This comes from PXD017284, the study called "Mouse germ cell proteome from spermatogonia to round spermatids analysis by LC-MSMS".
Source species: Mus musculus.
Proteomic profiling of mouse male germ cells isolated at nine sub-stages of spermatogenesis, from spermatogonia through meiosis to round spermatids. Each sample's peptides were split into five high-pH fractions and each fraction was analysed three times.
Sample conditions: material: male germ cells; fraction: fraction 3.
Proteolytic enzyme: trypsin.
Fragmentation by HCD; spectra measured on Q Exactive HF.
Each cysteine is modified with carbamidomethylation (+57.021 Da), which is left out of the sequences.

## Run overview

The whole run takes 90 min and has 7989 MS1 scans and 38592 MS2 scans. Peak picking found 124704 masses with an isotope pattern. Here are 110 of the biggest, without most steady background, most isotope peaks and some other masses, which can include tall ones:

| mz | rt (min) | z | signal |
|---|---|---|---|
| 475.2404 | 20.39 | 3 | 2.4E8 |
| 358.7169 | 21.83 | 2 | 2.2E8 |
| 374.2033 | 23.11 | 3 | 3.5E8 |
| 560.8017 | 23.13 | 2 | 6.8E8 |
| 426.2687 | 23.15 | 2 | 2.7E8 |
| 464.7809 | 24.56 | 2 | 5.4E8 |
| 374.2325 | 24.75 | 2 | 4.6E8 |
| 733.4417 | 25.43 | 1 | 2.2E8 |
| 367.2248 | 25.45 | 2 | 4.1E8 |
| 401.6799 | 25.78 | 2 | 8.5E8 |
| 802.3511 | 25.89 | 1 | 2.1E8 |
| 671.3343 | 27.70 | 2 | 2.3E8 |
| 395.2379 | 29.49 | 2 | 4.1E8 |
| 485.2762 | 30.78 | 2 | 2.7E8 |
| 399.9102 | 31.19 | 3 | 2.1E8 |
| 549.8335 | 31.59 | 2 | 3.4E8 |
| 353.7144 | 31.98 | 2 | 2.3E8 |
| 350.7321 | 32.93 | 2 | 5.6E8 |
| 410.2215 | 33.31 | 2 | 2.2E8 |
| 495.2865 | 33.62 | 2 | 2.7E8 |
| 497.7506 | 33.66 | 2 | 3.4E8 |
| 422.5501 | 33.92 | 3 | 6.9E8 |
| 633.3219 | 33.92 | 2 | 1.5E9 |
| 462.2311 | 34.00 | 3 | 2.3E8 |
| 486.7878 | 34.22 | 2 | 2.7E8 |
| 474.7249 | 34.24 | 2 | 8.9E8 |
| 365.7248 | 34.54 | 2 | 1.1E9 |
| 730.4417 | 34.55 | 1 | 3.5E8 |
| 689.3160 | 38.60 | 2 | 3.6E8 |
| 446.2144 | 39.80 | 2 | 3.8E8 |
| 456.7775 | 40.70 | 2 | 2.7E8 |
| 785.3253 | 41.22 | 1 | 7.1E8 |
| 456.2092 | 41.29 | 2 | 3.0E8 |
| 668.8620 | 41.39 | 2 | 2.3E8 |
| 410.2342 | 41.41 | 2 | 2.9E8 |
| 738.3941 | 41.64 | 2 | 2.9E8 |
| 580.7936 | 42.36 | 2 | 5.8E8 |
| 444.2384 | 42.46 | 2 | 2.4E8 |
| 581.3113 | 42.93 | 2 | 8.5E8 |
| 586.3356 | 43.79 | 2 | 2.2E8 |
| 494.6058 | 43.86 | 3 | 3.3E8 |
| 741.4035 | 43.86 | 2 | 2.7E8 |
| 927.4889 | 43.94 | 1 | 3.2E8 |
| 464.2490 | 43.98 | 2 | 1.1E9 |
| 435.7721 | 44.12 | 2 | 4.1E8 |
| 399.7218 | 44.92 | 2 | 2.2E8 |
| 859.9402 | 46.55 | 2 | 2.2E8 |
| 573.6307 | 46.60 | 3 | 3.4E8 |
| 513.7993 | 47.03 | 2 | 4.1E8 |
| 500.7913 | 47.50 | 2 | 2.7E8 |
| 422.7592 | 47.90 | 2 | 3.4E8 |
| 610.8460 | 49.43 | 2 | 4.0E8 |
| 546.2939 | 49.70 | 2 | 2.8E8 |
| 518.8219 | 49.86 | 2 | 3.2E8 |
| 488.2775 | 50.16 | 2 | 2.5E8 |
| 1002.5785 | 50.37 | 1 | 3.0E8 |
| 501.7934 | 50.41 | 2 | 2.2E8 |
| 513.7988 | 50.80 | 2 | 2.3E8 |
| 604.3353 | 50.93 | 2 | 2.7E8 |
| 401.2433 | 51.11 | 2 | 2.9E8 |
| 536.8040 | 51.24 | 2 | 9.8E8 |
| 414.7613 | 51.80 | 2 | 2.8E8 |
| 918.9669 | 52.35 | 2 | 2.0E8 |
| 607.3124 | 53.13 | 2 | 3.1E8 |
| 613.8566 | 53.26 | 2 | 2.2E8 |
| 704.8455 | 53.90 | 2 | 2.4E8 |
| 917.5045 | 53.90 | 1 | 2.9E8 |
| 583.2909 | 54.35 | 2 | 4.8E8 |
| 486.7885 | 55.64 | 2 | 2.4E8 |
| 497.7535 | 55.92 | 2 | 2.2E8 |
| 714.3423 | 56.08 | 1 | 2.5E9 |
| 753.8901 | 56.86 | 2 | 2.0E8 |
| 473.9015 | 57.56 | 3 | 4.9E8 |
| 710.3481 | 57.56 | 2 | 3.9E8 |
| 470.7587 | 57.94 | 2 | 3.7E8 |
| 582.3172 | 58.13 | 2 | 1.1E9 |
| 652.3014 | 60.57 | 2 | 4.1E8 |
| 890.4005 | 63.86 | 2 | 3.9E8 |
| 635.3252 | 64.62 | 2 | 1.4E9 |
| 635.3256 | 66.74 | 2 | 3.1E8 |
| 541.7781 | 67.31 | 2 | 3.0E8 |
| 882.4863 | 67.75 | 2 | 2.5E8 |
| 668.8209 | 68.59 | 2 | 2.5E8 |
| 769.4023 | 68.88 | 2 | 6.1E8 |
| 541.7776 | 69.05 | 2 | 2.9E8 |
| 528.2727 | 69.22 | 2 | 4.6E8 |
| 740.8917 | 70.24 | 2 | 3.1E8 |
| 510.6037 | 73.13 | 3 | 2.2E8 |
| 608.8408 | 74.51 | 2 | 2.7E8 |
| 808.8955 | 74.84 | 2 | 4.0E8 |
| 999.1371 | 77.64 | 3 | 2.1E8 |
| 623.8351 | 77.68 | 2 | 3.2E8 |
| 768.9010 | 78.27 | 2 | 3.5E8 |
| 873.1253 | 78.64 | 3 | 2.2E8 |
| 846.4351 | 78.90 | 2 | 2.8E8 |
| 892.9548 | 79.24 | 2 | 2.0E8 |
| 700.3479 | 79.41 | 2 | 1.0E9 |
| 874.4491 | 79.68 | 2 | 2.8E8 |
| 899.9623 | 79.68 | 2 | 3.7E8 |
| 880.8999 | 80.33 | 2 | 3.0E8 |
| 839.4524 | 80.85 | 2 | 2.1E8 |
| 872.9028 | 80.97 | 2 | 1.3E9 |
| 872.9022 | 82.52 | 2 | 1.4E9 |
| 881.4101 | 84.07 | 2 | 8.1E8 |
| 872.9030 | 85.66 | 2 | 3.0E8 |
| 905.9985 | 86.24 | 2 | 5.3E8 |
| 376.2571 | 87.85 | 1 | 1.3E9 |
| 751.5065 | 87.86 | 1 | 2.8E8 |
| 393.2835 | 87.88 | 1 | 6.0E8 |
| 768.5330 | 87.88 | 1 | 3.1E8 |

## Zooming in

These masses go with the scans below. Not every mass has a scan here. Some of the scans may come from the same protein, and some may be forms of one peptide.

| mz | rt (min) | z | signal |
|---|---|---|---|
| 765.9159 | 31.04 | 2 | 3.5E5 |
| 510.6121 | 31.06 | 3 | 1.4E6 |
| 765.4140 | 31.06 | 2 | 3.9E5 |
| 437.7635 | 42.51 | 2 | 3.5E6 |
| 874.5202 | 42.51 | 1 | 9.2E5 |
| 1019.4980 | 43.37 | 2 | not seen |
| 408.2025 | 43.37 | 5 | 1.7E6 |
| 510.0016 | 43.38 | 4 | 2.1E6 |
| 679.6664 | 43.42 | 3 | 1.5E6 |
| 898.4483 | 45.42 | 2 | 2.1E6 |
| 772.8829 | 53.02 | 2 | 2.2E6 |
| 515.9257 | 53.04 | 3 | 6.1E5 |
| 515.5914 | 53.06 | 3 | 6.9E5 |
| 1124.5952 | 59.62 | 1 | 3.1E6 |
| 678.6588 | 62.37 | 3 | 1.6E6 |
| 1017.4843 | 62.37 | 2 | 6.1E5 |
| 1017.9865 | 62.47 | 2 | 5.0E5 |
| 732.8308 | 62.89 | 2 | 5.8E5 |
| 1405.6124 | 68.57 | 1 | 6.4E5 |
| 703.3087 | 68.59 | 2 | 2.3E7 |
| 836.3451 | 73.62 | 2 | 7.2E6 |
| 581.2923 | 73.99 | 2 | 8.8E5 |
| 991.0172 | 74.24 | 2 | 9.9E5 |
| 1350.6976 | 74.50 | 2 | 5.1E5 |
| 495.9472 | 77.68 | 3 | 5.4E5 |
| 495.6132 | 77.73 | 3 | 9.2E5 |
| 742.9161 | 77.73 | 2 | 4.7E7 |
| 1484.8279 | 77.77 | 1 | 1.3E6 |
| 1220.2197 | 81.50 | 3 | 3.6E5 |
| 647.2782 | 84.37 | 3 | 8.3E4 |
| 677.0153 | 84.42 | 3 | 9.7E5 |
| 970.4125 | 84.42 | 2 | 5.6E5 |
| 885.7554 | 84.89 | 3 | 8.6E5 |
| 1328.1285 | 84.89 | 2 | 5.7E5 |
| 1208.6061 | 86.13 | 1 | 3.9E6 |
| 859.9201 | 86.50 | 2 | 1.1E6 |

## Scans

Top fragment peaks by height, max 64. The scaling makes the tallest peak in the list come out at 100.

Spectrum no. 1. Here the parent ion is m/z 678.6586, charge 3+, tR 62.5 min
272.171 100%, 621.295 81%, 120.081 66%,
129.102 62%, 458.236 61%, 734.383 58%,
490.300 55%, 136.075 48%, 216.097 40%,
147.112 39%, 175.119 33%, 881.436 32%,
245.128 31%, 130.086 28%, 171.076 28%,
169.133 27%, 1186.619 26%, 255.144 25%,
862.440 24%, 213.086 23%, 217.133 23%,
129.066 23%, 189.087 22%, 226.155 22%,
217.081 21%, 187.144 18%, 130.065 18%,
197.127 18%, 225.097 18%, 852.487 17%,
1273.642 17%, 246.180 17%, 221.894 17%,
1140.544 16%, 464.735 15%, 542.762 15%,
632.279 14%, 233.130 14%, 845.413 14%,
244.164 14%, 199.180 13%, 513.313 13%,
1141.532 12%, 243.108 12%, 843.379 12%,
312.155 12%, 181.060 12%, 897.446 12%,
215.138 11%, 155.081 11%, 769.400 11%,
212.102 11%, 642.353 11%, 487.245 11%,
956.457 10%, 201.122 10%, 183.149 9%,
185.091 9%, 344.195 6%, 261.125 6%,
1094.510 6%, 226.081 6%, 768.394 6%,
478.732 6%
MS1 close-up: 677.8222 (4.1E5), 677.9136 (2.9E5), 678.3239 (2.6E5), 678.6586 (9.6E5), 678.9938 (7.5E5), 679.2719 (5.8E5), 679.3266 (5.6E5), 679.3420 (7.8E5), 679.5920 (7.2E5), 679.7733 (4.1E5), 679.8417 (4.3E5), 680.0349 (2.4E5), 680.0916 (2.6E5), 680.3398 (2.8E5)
Fragment annotation:
y(1)+: 175.119
y(2)+: 272.171
y(4)+: 458.236
y(5)+: 621.295
y(6)+: 734.383
y(7)+: 862.440
y(11)+: 1186.619
y(12)+: 1273.642
b(2)+: 217.081
y(2)-NH3+: 255.144
y(7)-NH3+: 845.413
a(2)+: 189.087
PG internal: 155.081
SP internal: 185.091
PGG internal: 212.102
DP internal: 213.086
PF-CO internal: 217.133
HS internal: 225.097
PF internal: 245.128
PFYHS internal: 632.279
imm(F): 120.081
imm(Y): 136.075
Peptide call: TDPFYHSPGGLQLYGEPR (0.99)
Protein: a variant or close relative of A-kinase anchor protein 9 (Akap9, Q70FJ1)

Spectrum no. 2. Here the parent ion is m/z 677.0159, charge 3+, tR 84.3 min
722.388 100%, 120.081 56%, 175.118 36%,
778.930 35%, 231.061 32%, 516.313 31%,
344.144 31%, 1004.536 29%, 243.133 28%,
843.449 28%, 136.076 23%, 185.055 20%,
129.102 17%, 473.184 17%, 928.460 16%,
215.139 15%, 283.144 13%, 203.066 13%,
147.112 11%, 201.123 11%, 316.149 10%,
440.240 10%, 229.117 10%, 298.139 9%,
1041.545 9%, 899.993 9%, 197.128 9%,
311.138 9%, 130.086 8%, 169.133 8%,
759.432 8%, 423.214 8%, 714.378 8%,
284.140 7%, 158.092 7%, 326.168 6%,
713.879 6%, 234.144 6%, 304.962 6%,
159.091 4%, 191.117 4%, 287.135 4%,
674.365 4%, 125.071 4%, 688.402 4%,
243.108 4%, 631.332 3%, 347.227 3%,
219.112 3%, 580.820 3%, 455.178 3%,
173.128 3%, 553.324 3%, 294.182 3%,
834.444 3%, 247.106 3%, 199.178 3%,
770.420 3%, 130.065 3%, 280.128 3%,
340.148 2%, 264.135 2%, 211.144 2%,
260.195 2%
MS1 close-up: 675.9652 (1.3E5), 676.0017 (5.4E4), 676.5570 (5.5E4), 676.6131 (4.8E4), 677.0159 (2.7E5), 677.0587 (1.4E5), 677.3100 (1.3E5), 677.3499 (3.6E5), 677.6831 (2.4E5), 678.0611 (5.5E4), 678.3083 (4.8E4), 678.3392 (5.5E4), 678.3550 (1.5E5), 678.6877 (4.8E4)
Fragment annotation:
y(1)+: 175.118
y(4)+: 516.313
y(5)+: 631.332
y(8)+: 1004.536
y(9)++: 580.820
y(11)++: 722.388
y(12)++: 778.930
y(13)++: 843.449
y(14)++: 899.993
b(2)+: 231.061
b(3)+: 344.144
b(4)+: 473.184
y(1)-NH3+: 158.092
y(2)-NH3+: 287.135
y(11)-NH3++: 713.879
y(12)-NH3++: 770.420
y(13)-H2O++: 834.444
b(4)-H2O+: 455.178
a(2)+: 203.066
a(3)+: 316.149
DL-CO internal: 201.123
LP internal: 211.144
LE-CO internal: 215.139
DL internal: 229.117
LE internal: 243.133
PW internal: 284.140
PWR internal: 440.240
LPWR internal: 553.324
imm(Y): 136.076
imm(W): 159.091
y(11)-NH3++ 13C: 714.378
Peptide call: DDLELPWRPLYDLVER (0.99)
Protein: Proteasome activator complex subunit 4 (Psme4, Q5SSW2)

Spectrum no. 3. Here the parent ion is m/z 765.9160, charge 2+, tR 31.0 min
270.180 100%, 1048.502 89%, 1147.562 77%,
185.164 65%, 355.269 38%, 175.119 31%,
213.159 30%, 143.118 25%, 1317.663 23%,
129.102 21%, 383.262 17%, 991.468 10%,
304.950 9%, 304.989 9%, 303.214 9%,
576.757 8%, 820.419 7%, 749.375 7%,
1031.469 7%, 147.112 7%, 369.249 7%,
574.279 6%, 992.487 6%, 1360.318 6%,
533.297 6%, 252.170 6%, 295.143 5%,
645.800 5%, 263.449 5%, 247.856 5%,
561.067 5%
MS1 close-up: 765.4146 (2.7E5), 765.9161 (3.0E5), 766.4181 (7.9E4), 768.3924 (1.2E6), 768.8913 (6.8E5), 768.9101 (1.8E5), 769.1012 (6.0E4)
Fragment annotation:
y(1)+: 175.119
y(2)+: 303.214
y(4)+: 533.297
y(6)+: 749.375
y(7)+: 820.419
y(9)+: 991.468
y(10)+: 1048.502
y(11)+: 1147.562
y(11)++: 574.279
y(13)+: 1317.663
b(2)+: 213.159
b(3)+: 270.180
b(4)+: 383.262
y(10)-NH3+: 1031.469
b(3)-H2O+: 252.170
a(2)+: 185.164
a(4)+: 355.269
VGIV internal: 369.249
Peptide call: LVGIVGGNASETEKR via the M+1 peak (0.99)
Protein: A-kinase anchor protein 9 (Akap9, Q70FJ1)

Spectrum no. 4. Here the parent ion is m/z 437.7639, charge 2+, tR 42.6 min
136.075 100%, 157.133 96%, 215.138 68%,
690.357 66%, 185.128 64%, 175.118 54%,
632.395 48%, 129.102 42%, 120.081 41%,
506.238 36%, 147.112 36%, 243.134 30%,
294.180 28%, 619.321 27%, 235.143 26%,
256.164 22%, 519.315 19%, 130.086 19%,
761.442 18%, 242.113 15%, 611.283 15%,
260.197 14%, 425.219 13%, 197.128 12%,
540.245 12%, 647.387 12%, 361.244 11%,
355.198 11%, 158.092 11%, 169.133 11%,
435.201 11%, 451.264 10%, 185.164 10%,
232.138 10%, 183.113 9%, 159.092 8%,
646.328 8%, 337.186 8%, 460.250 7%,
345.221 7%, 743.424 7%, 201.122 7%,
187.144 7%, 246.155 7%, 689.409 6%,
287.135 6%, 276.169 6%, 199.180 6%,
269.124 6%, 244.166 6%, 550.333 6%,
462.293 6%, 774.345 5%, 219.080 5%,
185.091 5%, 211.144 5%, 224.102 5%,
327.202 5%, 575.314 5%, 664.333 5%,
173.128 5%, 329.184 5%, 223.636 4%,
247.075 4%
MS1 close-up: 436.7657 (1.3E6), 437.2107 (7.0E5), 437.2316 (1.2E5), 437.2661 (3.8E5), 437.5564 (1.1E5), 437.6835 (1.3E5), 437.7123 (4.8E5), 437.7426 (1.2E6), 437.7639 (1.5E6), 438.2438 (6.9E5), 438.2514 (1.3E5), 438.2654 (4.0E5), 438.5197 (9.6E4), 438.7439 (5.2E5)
Fragment annotation:
y(1)+: 147.112
y(2)+: 260.197
y(3)+: 361.244
y(4)+: 462.293
y(5)+: 519.315
y(6)+: 632.395
y(7)+: 761.442
b(2)+: 243.134
y(1)-H2O+: 129.102
y(1)-NH3+: 130.086
y(7)-H2O+: 743.424
a(2)+: 215.138
Peptide call: LELGTTLK (0.99)
Protein: A-kinase anchor protein 9 (Akap9, Q70FJ1)

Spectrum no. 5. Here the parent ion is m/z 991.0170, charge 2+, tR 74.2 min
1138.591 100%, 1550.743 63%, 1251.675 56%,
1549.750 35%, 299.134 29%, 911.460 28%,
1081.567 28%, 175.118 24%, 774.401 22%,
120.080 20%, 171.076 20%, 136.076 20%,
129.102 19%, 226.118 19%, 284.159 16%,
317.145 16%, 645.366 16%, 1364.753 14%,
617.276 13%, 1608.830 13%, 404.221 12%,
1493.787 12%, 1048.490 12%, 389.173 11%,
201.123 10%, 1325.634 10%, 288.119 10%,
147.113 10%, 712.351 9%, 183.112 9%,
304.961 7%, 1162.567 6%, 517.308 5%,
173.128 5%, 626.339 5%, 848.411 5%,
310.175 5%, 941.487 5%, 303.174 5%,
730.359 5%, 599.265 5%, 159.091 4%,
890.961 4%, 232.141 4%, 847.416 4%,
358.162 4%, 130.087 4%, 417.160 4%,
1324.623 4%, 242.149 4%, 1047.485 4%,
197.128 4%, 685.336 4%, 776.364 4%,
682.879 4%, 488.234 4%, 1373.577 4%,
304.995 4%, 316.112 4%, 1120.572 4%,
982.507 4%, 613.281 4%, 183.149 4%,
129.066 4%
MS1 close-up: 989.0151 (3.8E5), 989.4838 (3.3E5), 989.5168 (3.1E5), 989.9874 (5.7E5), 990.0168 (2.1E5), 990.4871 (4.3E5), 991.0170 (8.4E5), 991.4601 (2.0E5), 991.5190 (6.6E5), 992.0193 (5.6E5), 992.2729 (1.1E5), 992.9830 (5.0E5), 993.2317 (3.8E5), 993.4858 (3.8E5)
Fragment annotation:
y(1)+: 175.118
y(2)+: 303.174
y(3)+: 404.221
y(4)+: 517.308
y(5)+: 645.366
y(6)+: 774.401
y(7)+: 911.460
y(9)+: 1081.567
y(10)+: 1138.591
y(11)+: 1251.675
y(11)++: 626.339
y(12)+: 1364.753
y(12)++: 682.879
y(13)+: 1493.787
y(14)+: 1608.830
y(16)++: 890.961
y(17)++: 941.487
b(2)+: 201.123
b(5)+: 488.234
b(6)+: 617.276
b(7)+: 730.359
y(10)-H2O+: 1120.572
b(2)-H2O+: 183.112
b(3)-H2O+: 284.159
b(6)-H2O+: 599.265
b(7)-H2O+: 712.351
a(2)+: 173.128
precursor-NH3++: 982.507
QL internal: 242.149
TAD internal: 288.119
ADE internal: 316.112
DEL internal: 358.162
TADE internal: 417.160
Peptide call: VTTADELLGGLHEQLTQR (0.99)
Protein: A-kinase anchor protein 9 (Akap9, Q70FJ1)

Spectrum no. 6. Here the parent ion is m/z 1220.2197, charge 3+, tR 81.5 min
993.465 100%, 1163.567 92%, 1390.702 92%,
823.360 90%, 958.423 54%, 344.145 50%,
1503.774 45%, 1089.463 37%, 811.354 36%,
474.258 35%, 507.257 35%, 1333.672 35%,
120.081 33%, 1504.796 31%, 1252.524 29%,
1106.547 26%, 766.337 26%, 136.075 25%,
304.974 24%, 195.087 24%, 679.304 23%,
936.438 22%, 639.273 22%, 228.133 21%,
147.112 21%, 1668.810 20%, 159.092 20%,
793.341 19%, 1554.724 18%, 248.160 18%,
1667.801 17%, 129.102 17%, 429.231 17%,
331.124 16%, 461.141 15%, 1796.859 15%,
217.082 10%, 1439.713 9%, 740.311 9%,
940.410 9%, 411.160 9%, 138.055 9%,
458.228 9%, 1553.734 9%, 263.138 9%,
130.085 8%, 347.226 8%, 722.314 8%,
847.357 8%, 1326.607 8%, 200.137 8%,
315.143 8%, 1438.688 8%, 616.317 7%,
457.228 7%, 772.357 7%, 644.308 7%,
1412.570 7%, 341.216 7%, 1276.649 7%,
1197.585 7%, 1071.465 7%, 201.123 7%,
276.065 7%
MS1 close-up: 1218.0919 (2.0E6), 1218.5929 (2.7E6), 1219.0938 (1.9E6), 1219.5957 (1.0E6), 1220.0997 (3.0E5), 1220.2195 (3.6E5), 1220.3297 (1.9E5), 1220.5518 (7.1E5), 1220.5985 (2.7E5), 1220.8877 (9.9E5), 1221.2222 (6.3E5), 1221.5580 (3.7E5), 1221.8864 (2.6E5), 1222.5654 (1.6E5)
Fragment annotation:
y(1)+: 147.112
y(3)+: 347.226
y(4)+: 507.257
y(6)+: 679.304
y(7)+: 766.337
y(8)+: 823.360
y(9)+: 936.438
y(10)+: 993.465
y(11)+: 1106.547
y(12)+: 1163.567
y(13)+: 1276.649
y(14)+: 1333.672
y(15)+: 1390.702
y(16)+: 1503.774
b(2)+: 195.087
b(4)+: 411.160
b(6)+: 639.273
b(7)+: 740.311
b(8)+: 811.354
b(9)+: 958.423
b(10)+: 1089.463
b(11)+: 1252.524
y(1)-H2O+: 129.102
y(1)-NH3+: 130.085
b(7)-H2O+: 722.314
b(8)-H2O+: 793.341
b(9)-H2O+: 940.410
NI-CO internal: 200.137
TV internal: 201.123
SE internal: 217.082
NI internal: 228.133
CD internal: 276.065
SEN internal: 331.124
NIL internal: 341.216
CDGQ internal: 461.141
imm(F): 120.081
imm(Y): 136.075
Peptide call: GHSELDTAFMYCDGQSENILGGLGLGLGSGDCTVK (0.99)
Protein: Aflatoxin B1 aldehyde reductase member 2 (Akr7a2, Q8CG76)

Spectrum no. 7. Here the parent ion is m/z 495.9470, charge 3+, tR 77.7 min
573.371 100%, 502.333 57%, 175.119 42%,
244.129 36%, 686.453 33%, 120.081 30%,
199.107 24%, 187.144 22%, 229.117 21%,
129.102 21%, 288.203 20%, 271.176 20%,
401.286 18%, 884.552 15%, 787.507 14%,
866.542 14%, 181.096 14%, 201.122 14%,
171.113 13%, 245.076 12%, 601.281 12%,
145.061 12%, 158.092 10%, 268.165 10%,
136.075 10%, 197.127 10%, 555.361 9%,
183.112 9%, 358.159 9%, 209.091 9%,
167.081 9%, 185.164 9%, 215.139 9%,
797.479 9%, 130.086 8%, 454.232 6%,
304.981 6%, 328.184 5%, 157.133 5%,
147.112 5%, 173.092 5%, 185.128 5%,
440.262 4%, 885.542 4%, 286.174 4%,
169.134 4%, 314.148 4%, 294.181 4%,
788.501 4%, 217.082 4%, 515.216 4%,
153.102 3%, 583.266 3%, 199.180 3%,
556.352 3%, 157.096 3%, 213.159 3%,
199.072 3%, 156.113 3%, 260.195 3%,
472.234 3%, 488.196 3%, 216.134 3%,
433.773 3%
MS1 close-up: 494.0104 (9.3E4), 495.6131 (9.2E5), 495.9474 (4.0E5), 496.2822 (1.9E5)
Fragment annotation:
y(1)+: 175.119
y(2)+: 288.203
y(3)+: 401.286
y(4)+: 502.333
y(5)+: 573.371
y(6)+: 686.453
y(7)+: 787.507
y(8)+: 884.552
b(2)+: 145.061
b(3)+: 244.129
b(5)+: 472.234
b(6)+: 601.281
y(1)-NH3+: 158.092
y(2)-NH3+: 271.176
y(5)-H2O+: 555.361
y(8)-H2O+: 866.542
y(8)-H2O++: 433.773
b(5)-H2O+: 454.232
b(6)-H2O+: 583.266
a(3)+: 216.134
GV-CO internal: 129.102
GV internal: 157.096
IA-CO internal: 157.133
PT-CO internal: 171.113
AT internal: 173.092
PT-H2O internal: 181.096
IA internal: 185.128
VL-CO internal: 185.164
TI-CO internal: 187.144
TI-H2O internal: 197.127
PT internal: 199.107
LD-CO internal: 201.122
VL internal: 213.159
TI internal: 215.139
DE-CO internal: 217.082
LD internal: 229.117
DE internal: 245.076
TIA-H2O internal: 268.165
TIA internal: 286.174
VLD internal: 328.184
LDE internal: 358.159
Peptide call: SGVLDEPTIATILR via the M+1 peak (0.99)
Protein: Serine/threonine-protein kinase OSR1 (Oxsr1, Q6P9R2)

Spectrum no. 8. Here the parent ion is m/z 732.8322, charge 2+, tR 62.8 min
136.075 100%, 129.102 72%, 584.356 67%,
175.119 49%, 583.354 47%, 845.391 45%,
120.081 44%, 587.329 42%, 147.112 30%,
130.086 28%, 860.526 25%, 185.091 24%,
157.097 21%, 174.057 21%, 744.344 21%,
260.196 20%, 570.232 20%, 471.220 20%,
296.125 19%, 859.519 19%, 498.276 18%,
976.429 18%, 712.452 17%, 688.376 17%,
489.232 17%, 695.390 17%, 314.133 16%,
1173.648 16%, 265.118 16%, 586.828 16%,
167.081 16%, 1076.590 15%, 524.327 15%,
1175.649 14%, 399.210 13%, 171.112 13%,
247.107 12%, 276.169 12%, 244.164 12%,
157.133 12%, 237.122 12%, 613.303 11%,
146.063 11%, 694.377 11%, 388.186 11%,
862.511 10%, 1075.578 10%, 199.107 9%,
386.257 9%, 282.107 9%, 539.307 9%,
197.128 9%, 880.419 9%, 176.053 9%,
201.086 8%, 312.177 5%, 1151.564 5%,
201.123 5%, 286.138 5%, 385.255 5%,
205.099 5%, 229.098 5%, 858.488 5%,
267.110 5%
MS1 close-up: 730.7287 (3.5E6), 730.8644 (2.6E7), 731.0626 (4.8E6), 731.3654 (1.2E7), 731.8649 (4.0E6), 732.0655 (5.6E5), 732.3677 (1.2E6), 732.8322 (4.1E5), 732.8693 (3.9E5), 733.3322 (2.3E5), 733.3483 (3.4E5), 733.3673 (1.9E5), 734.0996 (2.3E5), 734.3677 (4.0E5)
Fragment annotation:
y(1)+: 175.119
y(3)+: 399.210
y(4)+: 498.276
y(5)+: 613.303
y(6)+: 744.344
y(7)+: 845.391
y(8)+: 976.429
b(3)+: 388.186
b(4)+: 489.232
b(4)-H2O+: 471.220
a(2)+: 197.128
imm(Y): 136.075
Peptide call: [Gln->pyro-Glu]-QLYTMTMDVHSR (0.98)
Protein: RNA cytidine acetyltransferase (Nat10, Q8K224)

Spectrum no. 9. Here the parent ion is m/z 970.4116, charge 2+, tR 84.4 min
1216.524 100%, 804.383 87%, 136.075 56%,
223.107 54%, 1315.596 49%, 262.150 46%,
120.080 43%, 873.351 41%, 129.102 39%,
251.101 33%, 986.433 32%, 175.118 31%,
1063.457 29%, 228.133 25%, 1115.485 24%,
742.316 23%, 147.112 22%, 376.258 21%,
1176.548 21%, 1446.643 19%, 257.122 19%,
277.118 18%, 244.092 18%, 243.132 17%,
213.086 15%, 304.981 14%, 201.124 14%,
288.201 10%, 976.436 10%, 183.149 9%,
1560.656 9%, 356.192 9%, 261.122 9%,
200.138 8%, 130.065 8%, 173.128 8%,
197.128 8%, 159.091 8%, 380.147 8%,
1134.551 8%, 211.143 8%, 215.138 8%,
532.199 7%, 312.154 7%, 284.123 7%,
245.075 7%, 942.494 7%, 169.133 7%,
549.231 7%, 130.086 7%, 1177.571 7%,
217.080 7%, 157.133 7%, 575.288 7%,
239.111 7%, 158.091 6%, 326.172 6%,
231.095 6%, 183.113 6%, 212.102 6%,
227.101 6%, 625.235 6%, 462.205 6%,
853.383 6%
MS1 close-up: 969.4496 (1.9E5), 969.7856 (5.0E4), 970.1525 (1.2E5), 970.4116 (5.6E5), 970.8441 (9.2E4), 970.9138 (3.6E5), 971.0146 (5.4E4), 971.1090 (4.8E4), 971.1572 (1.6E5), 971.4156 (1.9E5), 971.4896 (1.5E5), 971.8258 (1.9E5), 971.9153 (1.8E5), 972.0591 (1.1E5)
Fragment annotation:
y(1)+: 175.118
y(6)+: 742.316
y(7)+: 873.351
y(8)+: 986.433
y(9)+: 1115.485
y(10)+: 1216.524
y(11)+: 1315.596
y(12)+: 1446.643
y(13)+: 1560.656
b(2)+: 251.101
b(3)+: 380.147
b(5)+: 625.235
y(1)-NH3+: 158.091
y(9)-H2O++: 549.231
a(2)+: 223.107
VT-CO internal: 173.128
VT-H2O internal: 183.113
VT internal: 201.124
TE-H2O internal: 213.086
EI-CO internal: 215.138
TE internal: 231.095
EI internal: 243.132
EN internal: 244.092
imm(Y): 136.075
Peptide call: SYENMVTEIMSMGYER (0.99)
Protein: UV excision repair protein RAD23 homolog B (Rad23b, P54728)

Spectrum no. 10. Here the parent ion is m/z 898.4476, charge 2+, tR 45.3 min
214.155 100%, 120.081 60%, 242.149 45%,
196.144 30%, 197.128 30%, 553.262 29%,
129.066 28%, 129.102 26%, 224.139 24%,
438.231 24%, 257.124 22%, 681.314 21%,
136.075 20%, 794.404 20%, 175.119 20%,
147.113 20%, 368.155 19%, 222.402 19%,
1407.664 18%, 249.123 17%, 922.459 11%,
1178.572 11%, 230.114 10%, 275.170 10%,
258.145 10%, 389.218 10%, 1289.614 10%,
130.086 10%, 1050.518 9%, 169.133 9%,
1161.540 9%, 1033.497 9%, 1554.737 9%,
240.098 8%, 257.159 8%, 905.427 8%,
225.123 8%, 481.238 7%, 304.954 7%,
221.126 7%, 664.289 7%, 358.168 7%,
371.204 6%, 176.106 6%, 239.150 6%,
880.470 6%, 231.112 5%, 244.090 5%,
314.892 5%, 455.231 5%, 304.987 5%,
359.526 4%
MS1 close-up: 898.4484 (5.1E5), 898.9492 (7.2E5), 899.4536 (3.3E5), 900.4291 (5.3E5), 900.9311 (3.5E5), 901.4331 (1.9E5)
Fragment annotation:
y(1)+: 147.113
y(2)+: 275.170
y(3)+: 438.231
y(4)+: 553.262
y(5)+: 681.314
y(6)+: 794.404
y(7)+: 922.459
y(8)+: 1050.518
y(9)+: 1178.572
y(11)+: 1407.664
y(12)+: 1554.737
b(2)+: 242.149
b(3)+: 389.218
y(1)-H2O+: 129.102
y(1)-NH3+: 130.086
y(2)-H2O+: 257.159
y(2)-NH3+: 258.145
y(5)-NH3+: 664.289
y(7)-NH3+: 905.427
y(8)-NH3+: 1033.497
y(9)-NH3+: 1161.540
y(10)-NH3+: 1289.614
b(2)-H2O+: 224.139
b(2)-NH3+: 225.123
b(3)-H2O+: 371.204
a(2)+: 214.155
FT-CO internal: 221.126
TQ internal: 230.114
FT-H2O internal: 231.112
QD internal: 244.090
FT internal: 249.123
QQ internal: 257.124
TQQ internal: 358.168
imm(F): 120.081
imm(Y): 136.075
Peptide call: QIFTQQQQLQDYQK (0.99)
Protein: A-kinase anchor protein 9 (Akap9, Q70FJ1)

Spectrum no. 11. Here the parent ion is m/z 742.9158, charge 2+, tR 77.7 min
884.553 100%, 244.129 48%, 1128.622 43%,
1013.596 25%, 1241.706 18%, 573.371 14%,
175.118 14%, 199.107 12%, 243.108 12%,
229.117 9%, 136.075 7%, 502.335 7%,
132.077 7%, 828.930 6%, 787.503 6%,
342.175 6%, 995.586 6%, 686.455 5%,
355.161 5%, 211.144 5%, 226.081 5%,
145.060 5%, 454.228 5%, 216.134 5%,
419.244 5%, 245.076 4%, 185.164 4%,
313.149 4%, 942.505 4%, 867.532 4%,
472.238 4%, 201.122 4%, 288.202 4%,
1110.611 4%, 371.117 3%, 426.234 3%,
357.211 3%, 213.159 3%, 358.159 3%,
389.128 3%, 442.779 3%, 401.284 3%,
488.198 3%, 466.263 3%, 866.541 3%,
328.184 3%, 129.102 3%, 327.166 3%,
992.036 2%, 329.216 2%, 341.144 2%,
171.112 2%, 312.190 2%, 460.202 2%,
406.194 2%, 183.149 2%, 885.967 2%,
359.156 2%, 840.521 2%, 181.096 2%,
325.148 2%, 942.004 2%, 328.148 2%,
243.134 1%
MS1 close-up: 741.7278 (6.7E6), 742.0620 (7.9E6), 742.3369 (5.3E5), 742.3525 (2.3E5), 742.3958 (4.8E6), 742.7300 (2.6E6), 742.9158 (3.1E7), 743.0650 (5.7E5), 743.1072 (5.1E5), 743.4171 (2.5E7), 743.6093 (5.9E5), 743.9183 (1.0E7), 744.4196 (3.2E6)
Fragment annotation:
y(1)+: 175.118
y(2)+: 288.202
y(3)+: 401.284
y(4)+: 502.335
y(5)+: 573.371
y(6)+: 686.455
y(7)+: 787.503
y(8)+: 884.553
y(8)++: 442.779
y(9)+: 1013.596
y(10)+: 1128.622
y(11)+: 1241.706
b(2)+: 145.060
b(3)+: 244.129
b(4)+: 357.211
b(5)+: 472.238
y(8)-H2O+: 866.541
y(8)-NH3+: 867.532
y(9)-H2O+: 995.586
y(10)-H2O+: 1110.611
b(5)-H2O+: 454.228
a(3)+: 216.134
a(4)+: 329.216
PT-CO internal: 171.112
PT-H2O internal: 181.096
VL-CO internal: 185.164
PT internal: 199.107
LD-CO internal: 201.122
VL internal: 213.159
LD internal: 229.117
DE internal: 245.076
PTI internal: 312.190
EPT internal: 328.148
VLD internal: 328.184
LDE internal: 358.159
Peptide call: SGVLDEPTIATILR (0.99)
Protein: Serine/threonine-protein kinase OSR1 (Oxsr1, Q6P9R2)

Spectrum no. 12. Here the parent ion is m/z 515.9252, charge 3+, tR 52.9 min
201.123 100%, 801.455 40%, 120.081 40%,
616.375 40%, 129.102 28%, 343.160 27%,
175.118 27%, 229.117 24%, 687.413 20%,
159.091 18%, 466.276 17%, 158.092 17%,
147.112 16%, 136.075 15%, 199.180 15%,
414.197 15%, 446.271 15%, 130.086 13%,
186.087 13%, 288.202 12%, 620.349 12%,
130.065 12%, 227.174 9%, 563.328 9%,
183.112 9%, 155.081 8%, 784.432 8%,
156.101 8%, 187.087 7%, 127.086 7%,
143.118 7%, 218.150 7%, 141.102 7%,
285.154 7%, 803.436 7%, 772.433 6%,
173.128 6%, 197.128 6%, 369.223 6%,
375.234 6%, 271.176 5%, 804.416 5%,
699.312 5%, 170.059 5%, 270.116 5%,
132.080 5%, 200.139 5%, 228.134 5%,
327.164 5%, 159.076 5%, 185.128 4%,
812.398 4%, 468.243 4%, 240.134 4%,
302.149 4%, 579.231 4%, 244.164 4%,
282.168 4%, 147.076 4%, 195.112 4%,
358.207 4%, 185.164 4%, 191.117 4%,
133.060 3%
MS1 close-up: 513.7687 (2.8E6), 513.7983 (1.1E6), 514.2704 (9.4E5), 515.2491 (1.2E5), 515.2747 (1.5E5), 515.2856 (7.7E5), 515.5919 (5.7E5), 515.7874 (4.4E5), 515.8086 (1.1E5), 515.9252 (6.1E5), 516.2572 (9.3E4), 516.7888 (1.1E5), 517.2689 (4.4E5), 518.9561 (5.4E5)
Fragment annotation:
y(1)+: 175.118
y(3)+: 369.223
y(4)+: 466.276
y(5)+: 563.328
y(5)++: 282.168
y(6)+: 620.349
y(8)++: 468.243
y(1)-NH3+: 158.092
b(2)-H2O+: 187.087
imm(F): 120.081
imm(W): 159.091
Peptide call: FGGPPPGWEGPPPPR via the M+1 peak (0.85)
Protein: Probable RNA-binding protein 46 (Rbm46, P86049)

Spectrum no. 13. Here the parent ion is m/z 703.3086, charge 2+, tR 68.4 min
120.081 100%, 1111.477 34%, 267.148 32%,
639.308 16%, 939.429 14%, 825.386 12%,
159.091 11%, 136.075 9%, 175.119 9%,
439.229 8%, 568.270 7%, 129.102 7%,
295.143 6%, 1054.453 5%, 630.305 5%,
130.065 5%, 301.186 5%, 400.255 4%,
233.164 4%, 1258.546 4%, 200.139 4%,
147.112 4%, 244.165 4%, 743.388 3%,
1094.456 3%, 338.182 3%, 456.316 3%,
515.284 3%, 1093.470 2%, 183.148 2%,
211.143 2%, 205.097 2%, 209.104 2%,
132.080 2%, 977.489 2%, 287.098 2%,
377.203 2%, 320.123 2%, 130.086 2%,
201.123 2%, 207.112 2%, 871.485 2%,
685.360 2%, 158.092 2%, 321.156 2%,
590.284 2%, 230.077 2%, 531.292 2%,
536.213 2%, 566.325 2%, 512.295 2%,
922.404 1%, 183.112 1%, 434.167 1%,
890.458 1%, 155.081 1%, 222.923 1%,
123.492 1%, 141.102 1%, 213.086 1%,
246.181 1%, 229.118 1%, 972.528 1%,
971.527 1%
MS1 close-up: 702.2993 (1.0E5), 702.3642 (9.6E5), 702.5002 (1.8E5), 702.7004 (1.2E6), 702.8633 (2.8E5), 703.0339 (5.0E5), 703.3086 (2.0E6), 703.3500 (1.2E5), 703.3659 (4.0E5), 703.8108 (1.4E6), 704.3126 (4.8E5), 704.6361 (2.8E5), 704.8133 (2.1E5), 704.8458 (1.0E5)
Fragment annotation:
y(1)+: 175.119
y(2)+: 338.182
y(3)+: 439.229
y(4)+: 568.270
y(5)+: 639.308
y(6)+: 825.386
y(7)+: 939.429
y(8)+: 1054.453
y(9)+: 1111.477
y(10)+: 1258.546
b(2)+: 295.143
y(1)-NH3+: 158.092
y(2)-NH3+: 321.156
y(7)-NH3+: 922.404
y(9)-H2O+: 1093.470
y(9)-NH3+: 1094.456
a(2)+: 267.148
FG internal: 205.097
N[Deamidated]N internal: 230.077
GN[Deamidated]N internal: 287.098
FGN[Deamidated] internal: 320.123
FGN[Deamidated]N internal: 434.167
imm(F): 120.081
imm(Y): 136.075
imm(W): 159.091
Peptide call: FFGN[Deamidated]NWAETYR (0.99)
Protein: Aflatoxin B1 aldehyde reductase member 2 (Akr7a2, Q8CG76)

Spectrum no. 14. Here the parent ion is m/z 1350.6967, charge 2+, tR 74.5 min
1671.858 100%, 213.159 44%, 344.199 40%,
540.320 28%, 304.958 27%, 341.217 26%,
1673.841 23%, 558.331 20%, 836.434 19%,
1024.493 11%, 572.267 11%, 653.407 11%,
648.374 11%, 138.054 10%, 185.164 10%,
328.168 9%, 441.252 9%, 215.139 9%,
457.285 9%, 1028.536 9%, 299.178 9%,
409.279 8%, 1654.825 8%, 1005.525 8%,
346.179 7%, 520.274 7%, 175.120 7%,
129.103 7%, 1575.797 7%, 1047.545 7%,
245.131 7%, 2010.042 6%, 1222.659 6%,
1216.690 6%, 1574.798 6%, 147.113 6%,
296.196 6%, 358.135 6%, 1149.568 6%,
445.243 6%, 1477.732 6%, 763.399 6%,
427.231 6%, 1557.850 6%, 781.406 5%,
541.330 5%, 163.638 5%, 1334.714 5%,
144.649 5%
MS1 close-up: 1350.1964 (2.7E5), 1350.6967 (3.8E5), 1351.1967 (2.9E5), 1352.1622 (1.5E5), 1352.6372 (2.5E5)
Fragment annotation:
y(1)+: 147.113
y(4)+: 520.274
y(5)+: 648.374
y(6)+: 763.399
y(9)+: 1047.545
y(14)+: 1574.798
y(15)+: 1671.858
y(15)++: 836.434
b(2)+: 213.159
b(3)+: 344.199
b(4)+: 457.285
b(5)+: 558.331
b(9)+: 1028.536
b(11)+: 1222.659
y(1)-H2O+: 129.103
y(15)-NH3+: 1654.825
b(5)-H2O+: 540.320
b(6)-H2O+: 653.407
a(2)+: 185.164
LT internal: 215.139
LM internal: 245.131
MLT-H2O internal: 328.168
MLT internal: 346.179
QND internal: 358.135
y(14)+ 13C: 1575.797
Peptide call: VLMLTLQNDPPSLETGVQDKEMLK via the M+1 peak (0.99)
Protein: Serine/threonine-protein kinase OSR1 (Oxsr1, Q6P9R2)

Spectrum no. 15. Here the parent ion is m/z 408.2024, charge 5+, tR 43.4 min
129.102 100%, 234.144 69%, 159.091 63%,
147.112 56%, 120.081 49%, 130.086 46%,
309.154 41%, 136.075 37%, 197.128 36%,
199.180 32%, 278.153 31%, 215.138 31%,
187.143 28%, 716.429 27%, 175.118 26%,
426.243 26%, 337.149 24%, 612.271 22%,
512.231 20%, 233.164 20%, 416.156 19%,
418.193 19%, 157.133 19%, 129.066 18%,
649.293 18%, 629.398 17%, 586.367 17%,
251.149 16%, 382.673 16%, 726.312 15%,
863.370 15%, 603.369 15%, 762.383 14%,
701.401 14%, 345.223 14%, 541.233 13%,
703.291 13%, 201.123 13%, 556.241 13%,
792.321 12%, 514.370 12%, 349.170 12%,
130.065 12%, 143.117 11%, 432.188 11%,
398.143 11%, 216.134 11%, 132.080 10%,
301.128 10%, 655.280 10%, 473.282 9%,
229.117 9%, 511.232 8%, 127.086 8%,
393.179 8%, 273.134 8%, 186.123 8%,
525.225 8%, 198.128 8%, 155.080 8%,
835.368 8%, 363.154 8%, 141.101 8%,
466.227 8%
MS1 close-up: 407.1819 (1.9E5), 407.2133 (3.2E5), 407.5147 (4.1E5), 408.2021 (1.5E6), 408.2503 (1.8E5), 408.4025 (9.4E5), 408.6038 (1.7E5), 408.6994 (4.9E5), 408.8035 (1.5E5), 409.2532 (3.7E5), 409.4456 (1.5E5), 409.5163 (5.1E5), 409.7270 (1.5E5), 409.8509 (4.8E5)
Fragment annotation:
y(1)+: 147.112
y(2)+: 234.144
y(3)+: 349.170
y(4)+: 512.231
y(5)+: 649.293
y(6)+: 762.383
y(1)-H2O+: 129.102
y(1)-NH3+: 130.086
y(2)-H2O+: 216.134
a(2)+: 199.180
HYD internal: 416.156
imm(Y): 136.075
imm(W): 159.091
Peptide call: ILAGDRPDNHWLHYDSK (0.90)
Protein: Proteasome activator complex subunit 4 (Psme4, Q5SSW2)

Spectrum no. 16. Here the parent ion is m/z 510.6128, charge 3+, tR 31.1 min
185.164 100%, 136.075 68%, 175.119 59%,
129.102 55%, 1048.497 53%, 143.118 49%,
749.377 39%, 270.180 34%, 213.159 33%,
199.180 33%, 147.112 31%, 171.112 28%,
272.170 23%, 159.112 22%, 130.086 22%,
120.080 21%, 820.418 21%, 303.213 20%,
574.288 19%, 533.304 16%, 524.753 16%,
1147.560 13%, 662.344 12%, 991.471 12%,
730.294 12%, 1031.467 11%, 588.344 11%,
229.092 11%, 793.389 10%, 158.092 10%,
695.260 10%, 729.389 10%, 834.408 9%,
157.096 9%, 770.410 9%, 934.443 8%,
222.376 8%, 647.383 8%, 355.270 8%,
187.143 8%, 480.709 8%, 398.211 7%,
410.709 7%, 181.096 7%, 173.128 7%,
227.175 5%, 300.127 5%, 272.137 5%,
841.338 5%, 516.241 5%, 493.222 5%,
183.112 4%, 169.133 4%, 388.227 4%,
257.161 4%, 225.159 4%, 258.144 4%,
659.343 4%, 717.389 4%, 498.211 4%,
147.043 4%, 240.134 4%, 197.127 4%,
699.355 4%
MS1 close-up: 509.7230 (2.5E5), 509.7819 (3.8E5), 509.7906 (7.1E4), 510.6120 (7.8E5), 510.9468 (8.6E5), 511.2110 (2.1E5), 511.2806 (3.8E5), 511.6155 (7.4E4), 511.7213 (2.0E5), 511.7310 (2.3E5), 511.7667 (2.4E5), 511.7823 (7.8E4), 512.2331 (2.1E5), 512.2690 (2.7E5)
Fragment annotation:
y(1)+: 175.119
y(2)+: 303.213
y(4)+: 533.304
y(5)+: 662.344
y(6)+: 749.377
y(7)+: 820.418
y(7)++: 410.709
y(9)+: 991.471
y(10)+: 1048.497
y(10)++: 524.753
y(11)+: 1147.560
y(11)++: 574.288
y(13)++: 659.343
b(2)+: 213.159
b(3)+: 270.180
y(1)-NH3+: 158.092
y(10)-NH3+: 1031.467
y(10)-NH3++: 516.241
a(2)+: 185.164
VG-CO internal: 129.102
GI-CO internal: 143.118
VG internal: 157.096
GI internal: 171.112
GGN internal: 229.092
EK-H2O internal: 240.134
EK internal: 258.144
GGNA internal: 300.127
Peptide call: LVGIVGGNASETEKR (0.99)
Protein: A-kinase anchor protein 9 (Akap9, Q70FJ1)

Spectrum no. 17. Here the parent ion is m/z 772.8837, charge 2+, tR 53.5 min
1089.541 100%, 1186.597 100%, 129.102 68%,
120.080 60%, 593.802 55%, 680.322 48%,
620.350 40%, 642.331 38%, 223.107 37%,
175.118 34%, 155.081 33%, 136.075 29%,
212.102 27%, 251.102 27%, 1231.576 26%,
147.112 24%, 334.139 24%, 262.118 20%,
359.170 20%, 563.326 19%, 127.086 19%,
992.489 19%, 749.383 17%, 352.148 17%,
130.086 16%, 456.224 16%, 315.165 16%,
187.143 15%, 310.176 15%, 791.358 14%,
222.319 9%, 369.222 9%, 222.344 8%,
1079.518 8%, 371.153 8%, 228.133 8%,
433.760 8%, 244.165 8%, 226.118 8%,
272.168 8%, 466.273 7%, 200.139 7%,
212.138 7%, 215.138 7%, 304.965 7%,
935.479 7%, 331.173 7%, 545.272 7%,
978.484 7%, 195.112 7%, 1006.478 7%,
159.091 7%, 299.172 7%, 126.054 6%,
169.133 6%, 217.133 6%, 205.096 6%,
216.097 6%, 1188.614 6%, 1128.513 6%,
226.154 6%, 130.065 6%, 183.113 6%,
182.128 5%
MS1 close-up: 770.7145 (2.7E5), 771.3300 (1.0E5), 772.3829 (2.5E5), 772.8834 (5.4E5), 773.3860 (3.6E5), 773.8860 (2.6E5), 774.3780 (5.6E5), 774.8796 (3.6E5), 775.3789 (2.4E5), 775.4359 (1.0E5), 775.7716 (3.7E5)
Fragment annotation:
y(1)+: 175.118
y(2)+: 272.168
y(3)+: 369.222
y(4)+: 466.273
y(5)+: 563.326
y(6)+: 620.350
y(7)+: 749.383
y(8)+: 935.479
y(9)+: 992.489
y(10)+: 1089.541
y(10)++: 545.272
y(11)+: 1186.597
y(11)++: 593.802
y(12)++: 642.331
b(2)+: 205.096
b(3)+: 262.118
b(4)+: 359.170
b(5)+: 456.224
a(4)+: 331.173
GP-CO internal: 127.086
GP internal: 155.081
PP internal: 195.112
GGP internal: 212.102
imm(F): 120.080
imm(W): 159.091
Peptide call: FGGPPPGWEGPPPPR (0.99)
Protein: Probable RNA-binding protein 46 (Rbm46, P86049)

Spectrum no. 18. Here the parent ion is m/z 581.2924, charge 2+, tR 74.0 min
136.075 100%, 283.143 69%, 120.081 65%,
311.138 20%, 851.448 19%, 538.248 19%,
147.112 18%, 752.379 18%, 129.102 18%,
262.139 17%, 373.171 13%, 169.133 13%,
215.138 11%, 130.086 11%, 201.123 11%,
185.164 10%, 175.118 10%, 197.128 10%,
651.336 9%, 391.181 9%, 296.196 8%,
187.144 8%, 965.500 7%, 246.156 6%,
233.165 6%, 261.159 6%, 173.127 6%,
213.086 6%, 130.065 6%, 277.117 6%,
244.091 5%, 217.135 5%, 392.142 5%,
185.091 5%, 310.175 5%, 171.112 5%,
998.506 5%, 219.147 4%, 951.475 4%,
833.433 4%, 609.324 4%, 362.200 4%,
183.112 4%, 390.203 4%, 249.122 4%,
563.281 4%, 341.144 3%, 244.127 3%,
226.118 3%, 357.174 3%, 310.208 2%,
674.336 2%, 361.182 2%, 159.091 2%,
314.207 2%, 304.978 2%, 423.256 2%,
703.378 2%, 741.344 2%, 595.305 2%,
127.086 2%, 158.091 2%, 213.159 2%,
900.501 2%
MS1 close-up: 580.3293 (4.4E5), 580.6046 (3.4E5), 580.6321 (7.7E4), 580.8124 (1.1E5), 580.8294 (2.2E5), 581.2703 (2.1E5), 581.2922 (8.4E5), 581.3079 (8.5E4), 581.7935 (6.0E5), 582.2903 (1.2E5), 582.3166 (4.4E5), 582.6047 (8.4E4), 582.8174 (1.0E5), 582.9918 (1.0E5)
Fragment annotation:
y(1)+: 147.112
y(2)+: 262.139
y(3)+: 391.181
y(4)+: 538.248
y(5)+: 651.336
y(6)+: 752.379
y(7)+: 851.448
y(8)+: 998.506
b(2)+: 311.138
y(1)-H2O+: 129.102
y(1)-NH3+: 130.086
y(2)-H2O+: 244.127
y(3)-H2O+: 373.171
y(7)-H2O+: 833.433
a(2)+: 283.143
VT-CO internal: 173.127
VT-H2O internal: 183.112
TL-CO internal: 187.144
TL-H2O internal: 197.128
VT internal: 201.123
TL internal: 215.138
LF-CO internal: 233.165
FE-CO internal: 249.122
LF internal: 261.159
FE internal: 277.117
VTL-H2O internal: 296.196
VTL internal: 314.207
LFE internal: 390.203
FED internal: 392.142
imm(F): 120.081
imm(Y): 136.075
Peptide call: YFVTLFEDK (0.99)
Protein: HSPB1-associated protein 1 (Hspbap1, Q8BK58)

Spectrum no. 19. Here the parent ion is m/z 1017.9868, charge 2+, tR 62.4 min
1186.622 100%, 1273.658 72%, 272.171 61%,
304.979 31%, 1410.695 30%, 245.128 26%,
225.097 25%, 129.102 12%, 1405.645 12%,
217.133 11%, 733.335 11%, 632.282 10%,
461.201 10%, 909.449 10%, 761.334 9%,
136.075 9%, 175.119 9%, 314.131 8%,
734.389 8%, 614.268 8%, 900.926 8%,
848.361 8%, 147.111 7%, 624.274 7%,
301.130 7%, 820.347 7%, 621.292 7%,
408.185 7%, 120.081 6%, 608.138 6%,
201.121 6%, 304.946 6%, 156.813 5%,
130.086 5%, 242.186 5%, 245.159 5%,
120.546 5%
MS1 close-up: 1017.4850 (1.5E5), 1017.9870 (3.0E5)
Fragment annotation:
y(1)+: 175.119
y(2)+: 272.171
y(5)+: 621.292
y(6)+: 734.389
y(11)+: 1186.622
y(12)+: 1273.658
y(13)+: 1410.695
y(16)++: 909.449
b(3)+: 314.131
b(4)+: 461.201
b(5)+: 624.274
b(6)+: 761.334
b(7)+: 848.361
y(16)-NH3++: 900.926
PF-CO internal: 217.133
HS internal: 225.097
PF internal: 245.128
YH internal: 301.130
PFYHS internal: 632.282
imm(F): 120.081
imm(Y): 136.075
Peptide call: TDPFYHSPGGLQLYGEPR via the M+1 peak (0.99)
Protein: a variant or close relative of A-kinase anchor protein 9 (Akap9, Q70FJ1)

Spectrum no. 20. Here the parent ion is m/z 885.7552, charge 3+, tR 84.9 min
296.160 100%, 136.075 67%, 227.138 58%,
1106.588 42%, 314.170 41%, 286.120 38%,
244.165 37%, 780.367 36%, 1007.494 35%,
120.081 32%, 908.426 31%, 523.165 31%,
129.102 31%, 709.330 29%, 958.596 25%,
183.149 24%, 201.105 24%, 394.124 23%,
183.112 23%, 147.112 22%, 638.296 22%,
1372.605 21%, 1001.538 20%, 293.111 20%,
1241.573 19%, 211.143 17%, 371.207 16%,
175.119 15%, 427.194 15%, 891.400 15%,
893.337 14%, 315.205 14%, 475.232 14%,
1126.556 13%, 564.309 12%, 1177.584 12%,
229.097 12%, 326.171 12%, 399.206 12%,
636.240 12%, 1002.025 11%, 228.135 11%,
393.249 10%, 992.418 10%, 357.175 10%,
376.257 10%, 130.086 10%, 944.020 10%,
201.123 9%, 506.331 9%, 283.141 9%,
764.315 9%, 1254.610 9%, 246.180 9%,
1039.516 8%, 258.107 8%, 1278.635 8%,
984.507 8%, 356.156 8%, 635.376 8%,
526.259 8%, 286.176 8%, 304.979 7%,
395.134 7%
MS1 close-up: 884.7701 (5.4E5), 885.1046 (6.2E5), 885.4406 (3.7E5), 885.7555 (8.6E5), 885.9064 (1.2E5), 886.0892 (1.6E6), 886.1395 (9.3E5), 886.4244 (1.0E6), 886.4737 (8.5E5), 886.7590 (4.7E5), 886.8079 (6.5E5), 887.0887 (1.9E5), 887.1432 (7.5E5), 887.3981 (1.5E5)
Fragment annotation:
y(1)+: 147.112
y(2)+: 244.165
y(3)+: 315.205
y(4)+: 475.232
y(5)+: 638.296
y(6)+: 709.330
y(7)+: 780.367
y(8)+: 908.426
y(9)+: 1007.494
y(12)+: 1278.635
b(3)+: 394.124
b(4)+: 523.165
b(6)+: 764.315
b(8)+: 992.418
y(1)-H2O+: 129.102
y(1)-NH3+: 130.086
y(2)-NH3+: 227.138
y(8)-NH3+: 891.400
VQ internal: 228.135
QE internal: 258.107
YE internal: 293.111
QEV internal: 357.175
AYC internal: 395.134
imm(Y): 136.075
Peptide call: DDYELQEVIGSGATAVVQAAYCAPK (0.99)
Protein: Serine/threonine-protein kinase OSR1 (Oxsr1, Q6P9R2)

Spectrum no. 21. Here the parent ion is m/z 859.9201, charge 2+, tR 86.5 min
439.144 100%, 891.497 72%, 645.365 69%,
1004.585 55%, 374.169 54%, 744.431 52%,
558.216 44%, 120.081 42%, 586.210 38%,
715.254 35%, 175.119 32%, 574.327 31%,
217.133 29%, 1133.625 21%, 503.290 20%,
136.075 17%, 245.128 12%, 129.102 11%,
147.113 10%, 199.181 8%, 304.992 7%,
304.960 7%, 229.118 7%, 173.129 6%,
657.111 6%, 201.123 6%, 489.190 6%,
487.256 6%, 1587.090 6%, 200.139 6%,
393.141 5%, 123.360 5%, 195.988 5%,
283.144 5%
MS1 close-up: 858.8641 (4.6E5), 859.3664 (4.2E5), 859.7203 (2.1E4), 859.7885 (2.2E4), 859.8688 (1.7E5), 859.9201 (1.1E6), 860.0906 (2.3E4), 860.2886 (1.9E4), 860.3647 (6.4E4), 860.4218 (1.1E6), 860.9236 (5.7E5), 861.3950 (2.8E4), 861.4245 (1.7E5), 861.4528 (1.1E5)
Fragment annotation:
y(1)+: 175.119
y(4)+: 503.290
y(5)+: 574.327
y(6)+: 645.365
y(7)+: 744.431
y(8)+: 891.497
y(9)+: 1004.585
y(10)+: 1133.625
b(4)+: 439.144
b(5)+: 586.210
b(6)+: 715.254
a(5)+: 558.216
PF-CO internal: 217.133
PF internal: 245.128
PFE internal: 374.169
PFEL internal: 487.256
imm(F): 120.081
Peptide call: [Gln->pyro-Glu]-QDDPFELFVAATNIR (0.98)
Protein: RNA cytidine acetyltransferase (Nat10, Q8K224)

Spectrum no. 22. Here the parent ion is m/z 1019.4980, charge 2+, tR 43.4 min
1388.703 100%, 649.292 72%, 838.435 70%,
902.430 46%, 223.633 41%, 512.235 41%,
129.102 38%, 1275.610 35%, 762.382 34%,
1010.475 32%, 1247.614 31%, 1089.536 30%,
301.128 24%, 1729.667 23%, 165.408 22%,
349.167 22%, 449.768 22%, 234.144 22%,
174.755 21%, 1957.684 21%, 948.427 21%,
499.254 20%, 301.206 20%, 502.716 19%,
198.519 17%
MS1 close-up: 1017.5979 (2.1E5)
Fragment annotation:
y(2)+: 234.144
y(3)+: 349.167
y(4)+: 512.235
y(5)+: 649.292
y(6)+: 762.382
b(8)+: 838.435
b(10)+: 1089.536
b(11)+: 1275.610
b(12)+: 1388.703
b(15)++: 902.430
y(1)-H2O+: 129.102
precursor-NH3++: 1010.475
HY internal: 301.128
Peptide call: ILAGDRPDNHWLHYDSK via the M+1 peak (0.90)
Protein: Proteasome activator complex subunit 4 (Psme4, Q5SSW2)

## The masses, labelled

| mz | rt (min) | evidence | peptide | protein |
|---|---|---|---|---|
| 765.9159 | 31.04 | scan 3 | LVGIVGGNASETEKR via the M+1 peak | Akap9 |
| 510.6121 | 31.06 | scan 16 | LVGIVGGNASETEKR | Akap9 |
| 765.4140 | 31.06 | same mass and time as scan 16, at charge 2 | LVGIVGGNASETEKR | Akap9 |
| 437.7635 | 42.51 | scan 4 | LELGTTLK | Akap9 |
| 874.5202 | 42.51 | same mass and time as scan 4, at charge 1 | LELGTTLK | Akap9 |
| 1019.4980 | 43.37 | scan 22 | ILAGDRPDNHWLHYDSK via the M+1 peak | Psme4 |
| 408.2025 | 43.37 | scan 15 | ILAGDRPDNHWLHYDSK | Psme4 |
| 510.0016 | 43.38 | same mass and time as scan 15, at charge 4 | ILAGDRPDNHWLHYDSK | Psme4 |
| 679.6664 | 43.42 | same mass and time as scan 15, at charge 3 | ILAGDRPDNHWLHYDSK | Psme4 |
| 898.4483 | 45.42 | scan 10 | QIFTQQQQLQDYQK | Akap9 |
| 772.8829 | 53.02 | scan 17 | FGGPPPGWEGPPPPR | Rbm46 |
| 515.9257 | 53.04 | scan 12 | FGGPPPGWEGPPPPR via the M+1 peak | Rbm46 |
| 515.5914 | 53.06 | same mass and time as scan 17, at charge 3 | FGGPPPGWEGPPPPR | Rbm46 |
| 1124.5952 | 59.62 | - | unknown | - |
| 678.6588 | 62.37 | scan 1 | TDPFYHSPGGLQLYGEPR | a variant or close relative of Akap9 |
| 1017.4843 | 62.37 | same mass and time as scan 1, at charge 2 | TDPFYHSPGGLQLYGEPR | a variant or close relative of Akap9 |
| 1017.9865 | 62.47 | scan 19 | TDPFYHSPGGLQLYGEPR via the M+1 peak | a variant or close relative of Akap9 |
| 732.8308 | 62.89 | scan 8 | [Gln->pyro-Glu]-QLYTMTMDVHSR | Nat10 |
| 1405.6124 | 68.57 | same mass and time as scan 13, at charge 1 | FFGN[Deamidated]NWAETYR | Akr7a2 |
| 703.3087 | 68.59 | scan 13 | FFGN[Deamidated]NWAETYR | Akr7a2 |
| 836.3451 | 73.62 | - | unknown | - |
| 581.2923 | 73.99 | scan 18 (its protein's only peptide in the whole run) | YFVTLFEDK | Hspbap1 (rests on one peptide) |
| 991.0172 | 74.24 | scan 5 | VTTADELLGGLHEQLTQR | Akap9 |
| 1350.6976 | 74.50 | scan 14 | VLMLTLQNDPPSLETGVQDKEMLK via the M+1 peak | Oxsr1 |
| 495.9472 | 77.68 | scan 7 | SGVLDEPTIATILR via the M+1 peak | Oxsr1 |
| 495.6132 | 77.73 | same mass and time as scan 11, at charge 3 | SGVLDEPTIATILR | Oxsr1 |
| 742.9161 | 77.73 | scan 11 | SGVLDEPTIATILR | Oxsr1 |
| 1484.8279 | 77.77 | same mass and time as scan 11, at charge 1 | SGVLDEPTIATILR | Oxsr1 |
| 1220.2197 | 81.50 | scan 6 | GHSELDTAFMYCDGQSENILGGLGLGLGSGDCTVK | Akr7a2 |
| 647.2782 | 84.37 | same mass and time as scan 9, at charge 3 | SYENMVTEIMSMGYER | Rad23b |
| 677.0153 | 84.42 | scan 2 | DDLELPWRPLYDLVER | Psme4 |
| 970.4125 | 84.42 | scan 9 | SYENMVTEIMSMGYER | Rad23b |
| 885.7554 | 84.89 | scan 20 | DDYELQEVIGSGATAVVQAAYCAPK | Oxsr1 |
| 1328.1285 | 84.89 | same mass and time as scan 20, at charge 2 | DDYELQEVIGSGATAVVQAAYCAPK | Oxsr1 |
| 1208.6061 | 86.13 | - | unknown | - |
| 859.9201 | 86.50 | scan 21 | [Gln->pyro-Glu]-QDDPFELFVAATNIR | Nat10 |

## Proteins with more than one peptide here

- Scans 1, 3, 4, 5, 10, 16 and 19: 5 peptides of A-kinase anchor protein 9 (Akap9, Q70FJ1) or of its close relatives.
- Scans 2, 15 and 22: 2 peptides of Proteasome activator complex subunit 4 (Psme4, Q5SSW2). These scans cover residues 136-151 and 1238-1254 of its 1843 residues.
- Scans 6 and 13: 2 peptides of Aflatoxin B1 aldehyde reductase member 2 (Akr7a2, Q8CG76). These scans cover residues 75-109 and 259-269 of its 367 residues.
- Scans 7, 11, 14 and 20: 3 peptides of Serine/threonine-protein kinase OSR1 (Oxsr1, Q6P9R2). These scans cover residues 15-39, 115-128 and 235-258 of its 527 residues.
- Scans 8 and 21: 2 peptides of RNA cytidine acetyltransferase (Nat10, Q8K224). These scans cover residues 89-103 and 159-170 of its 1024 residues.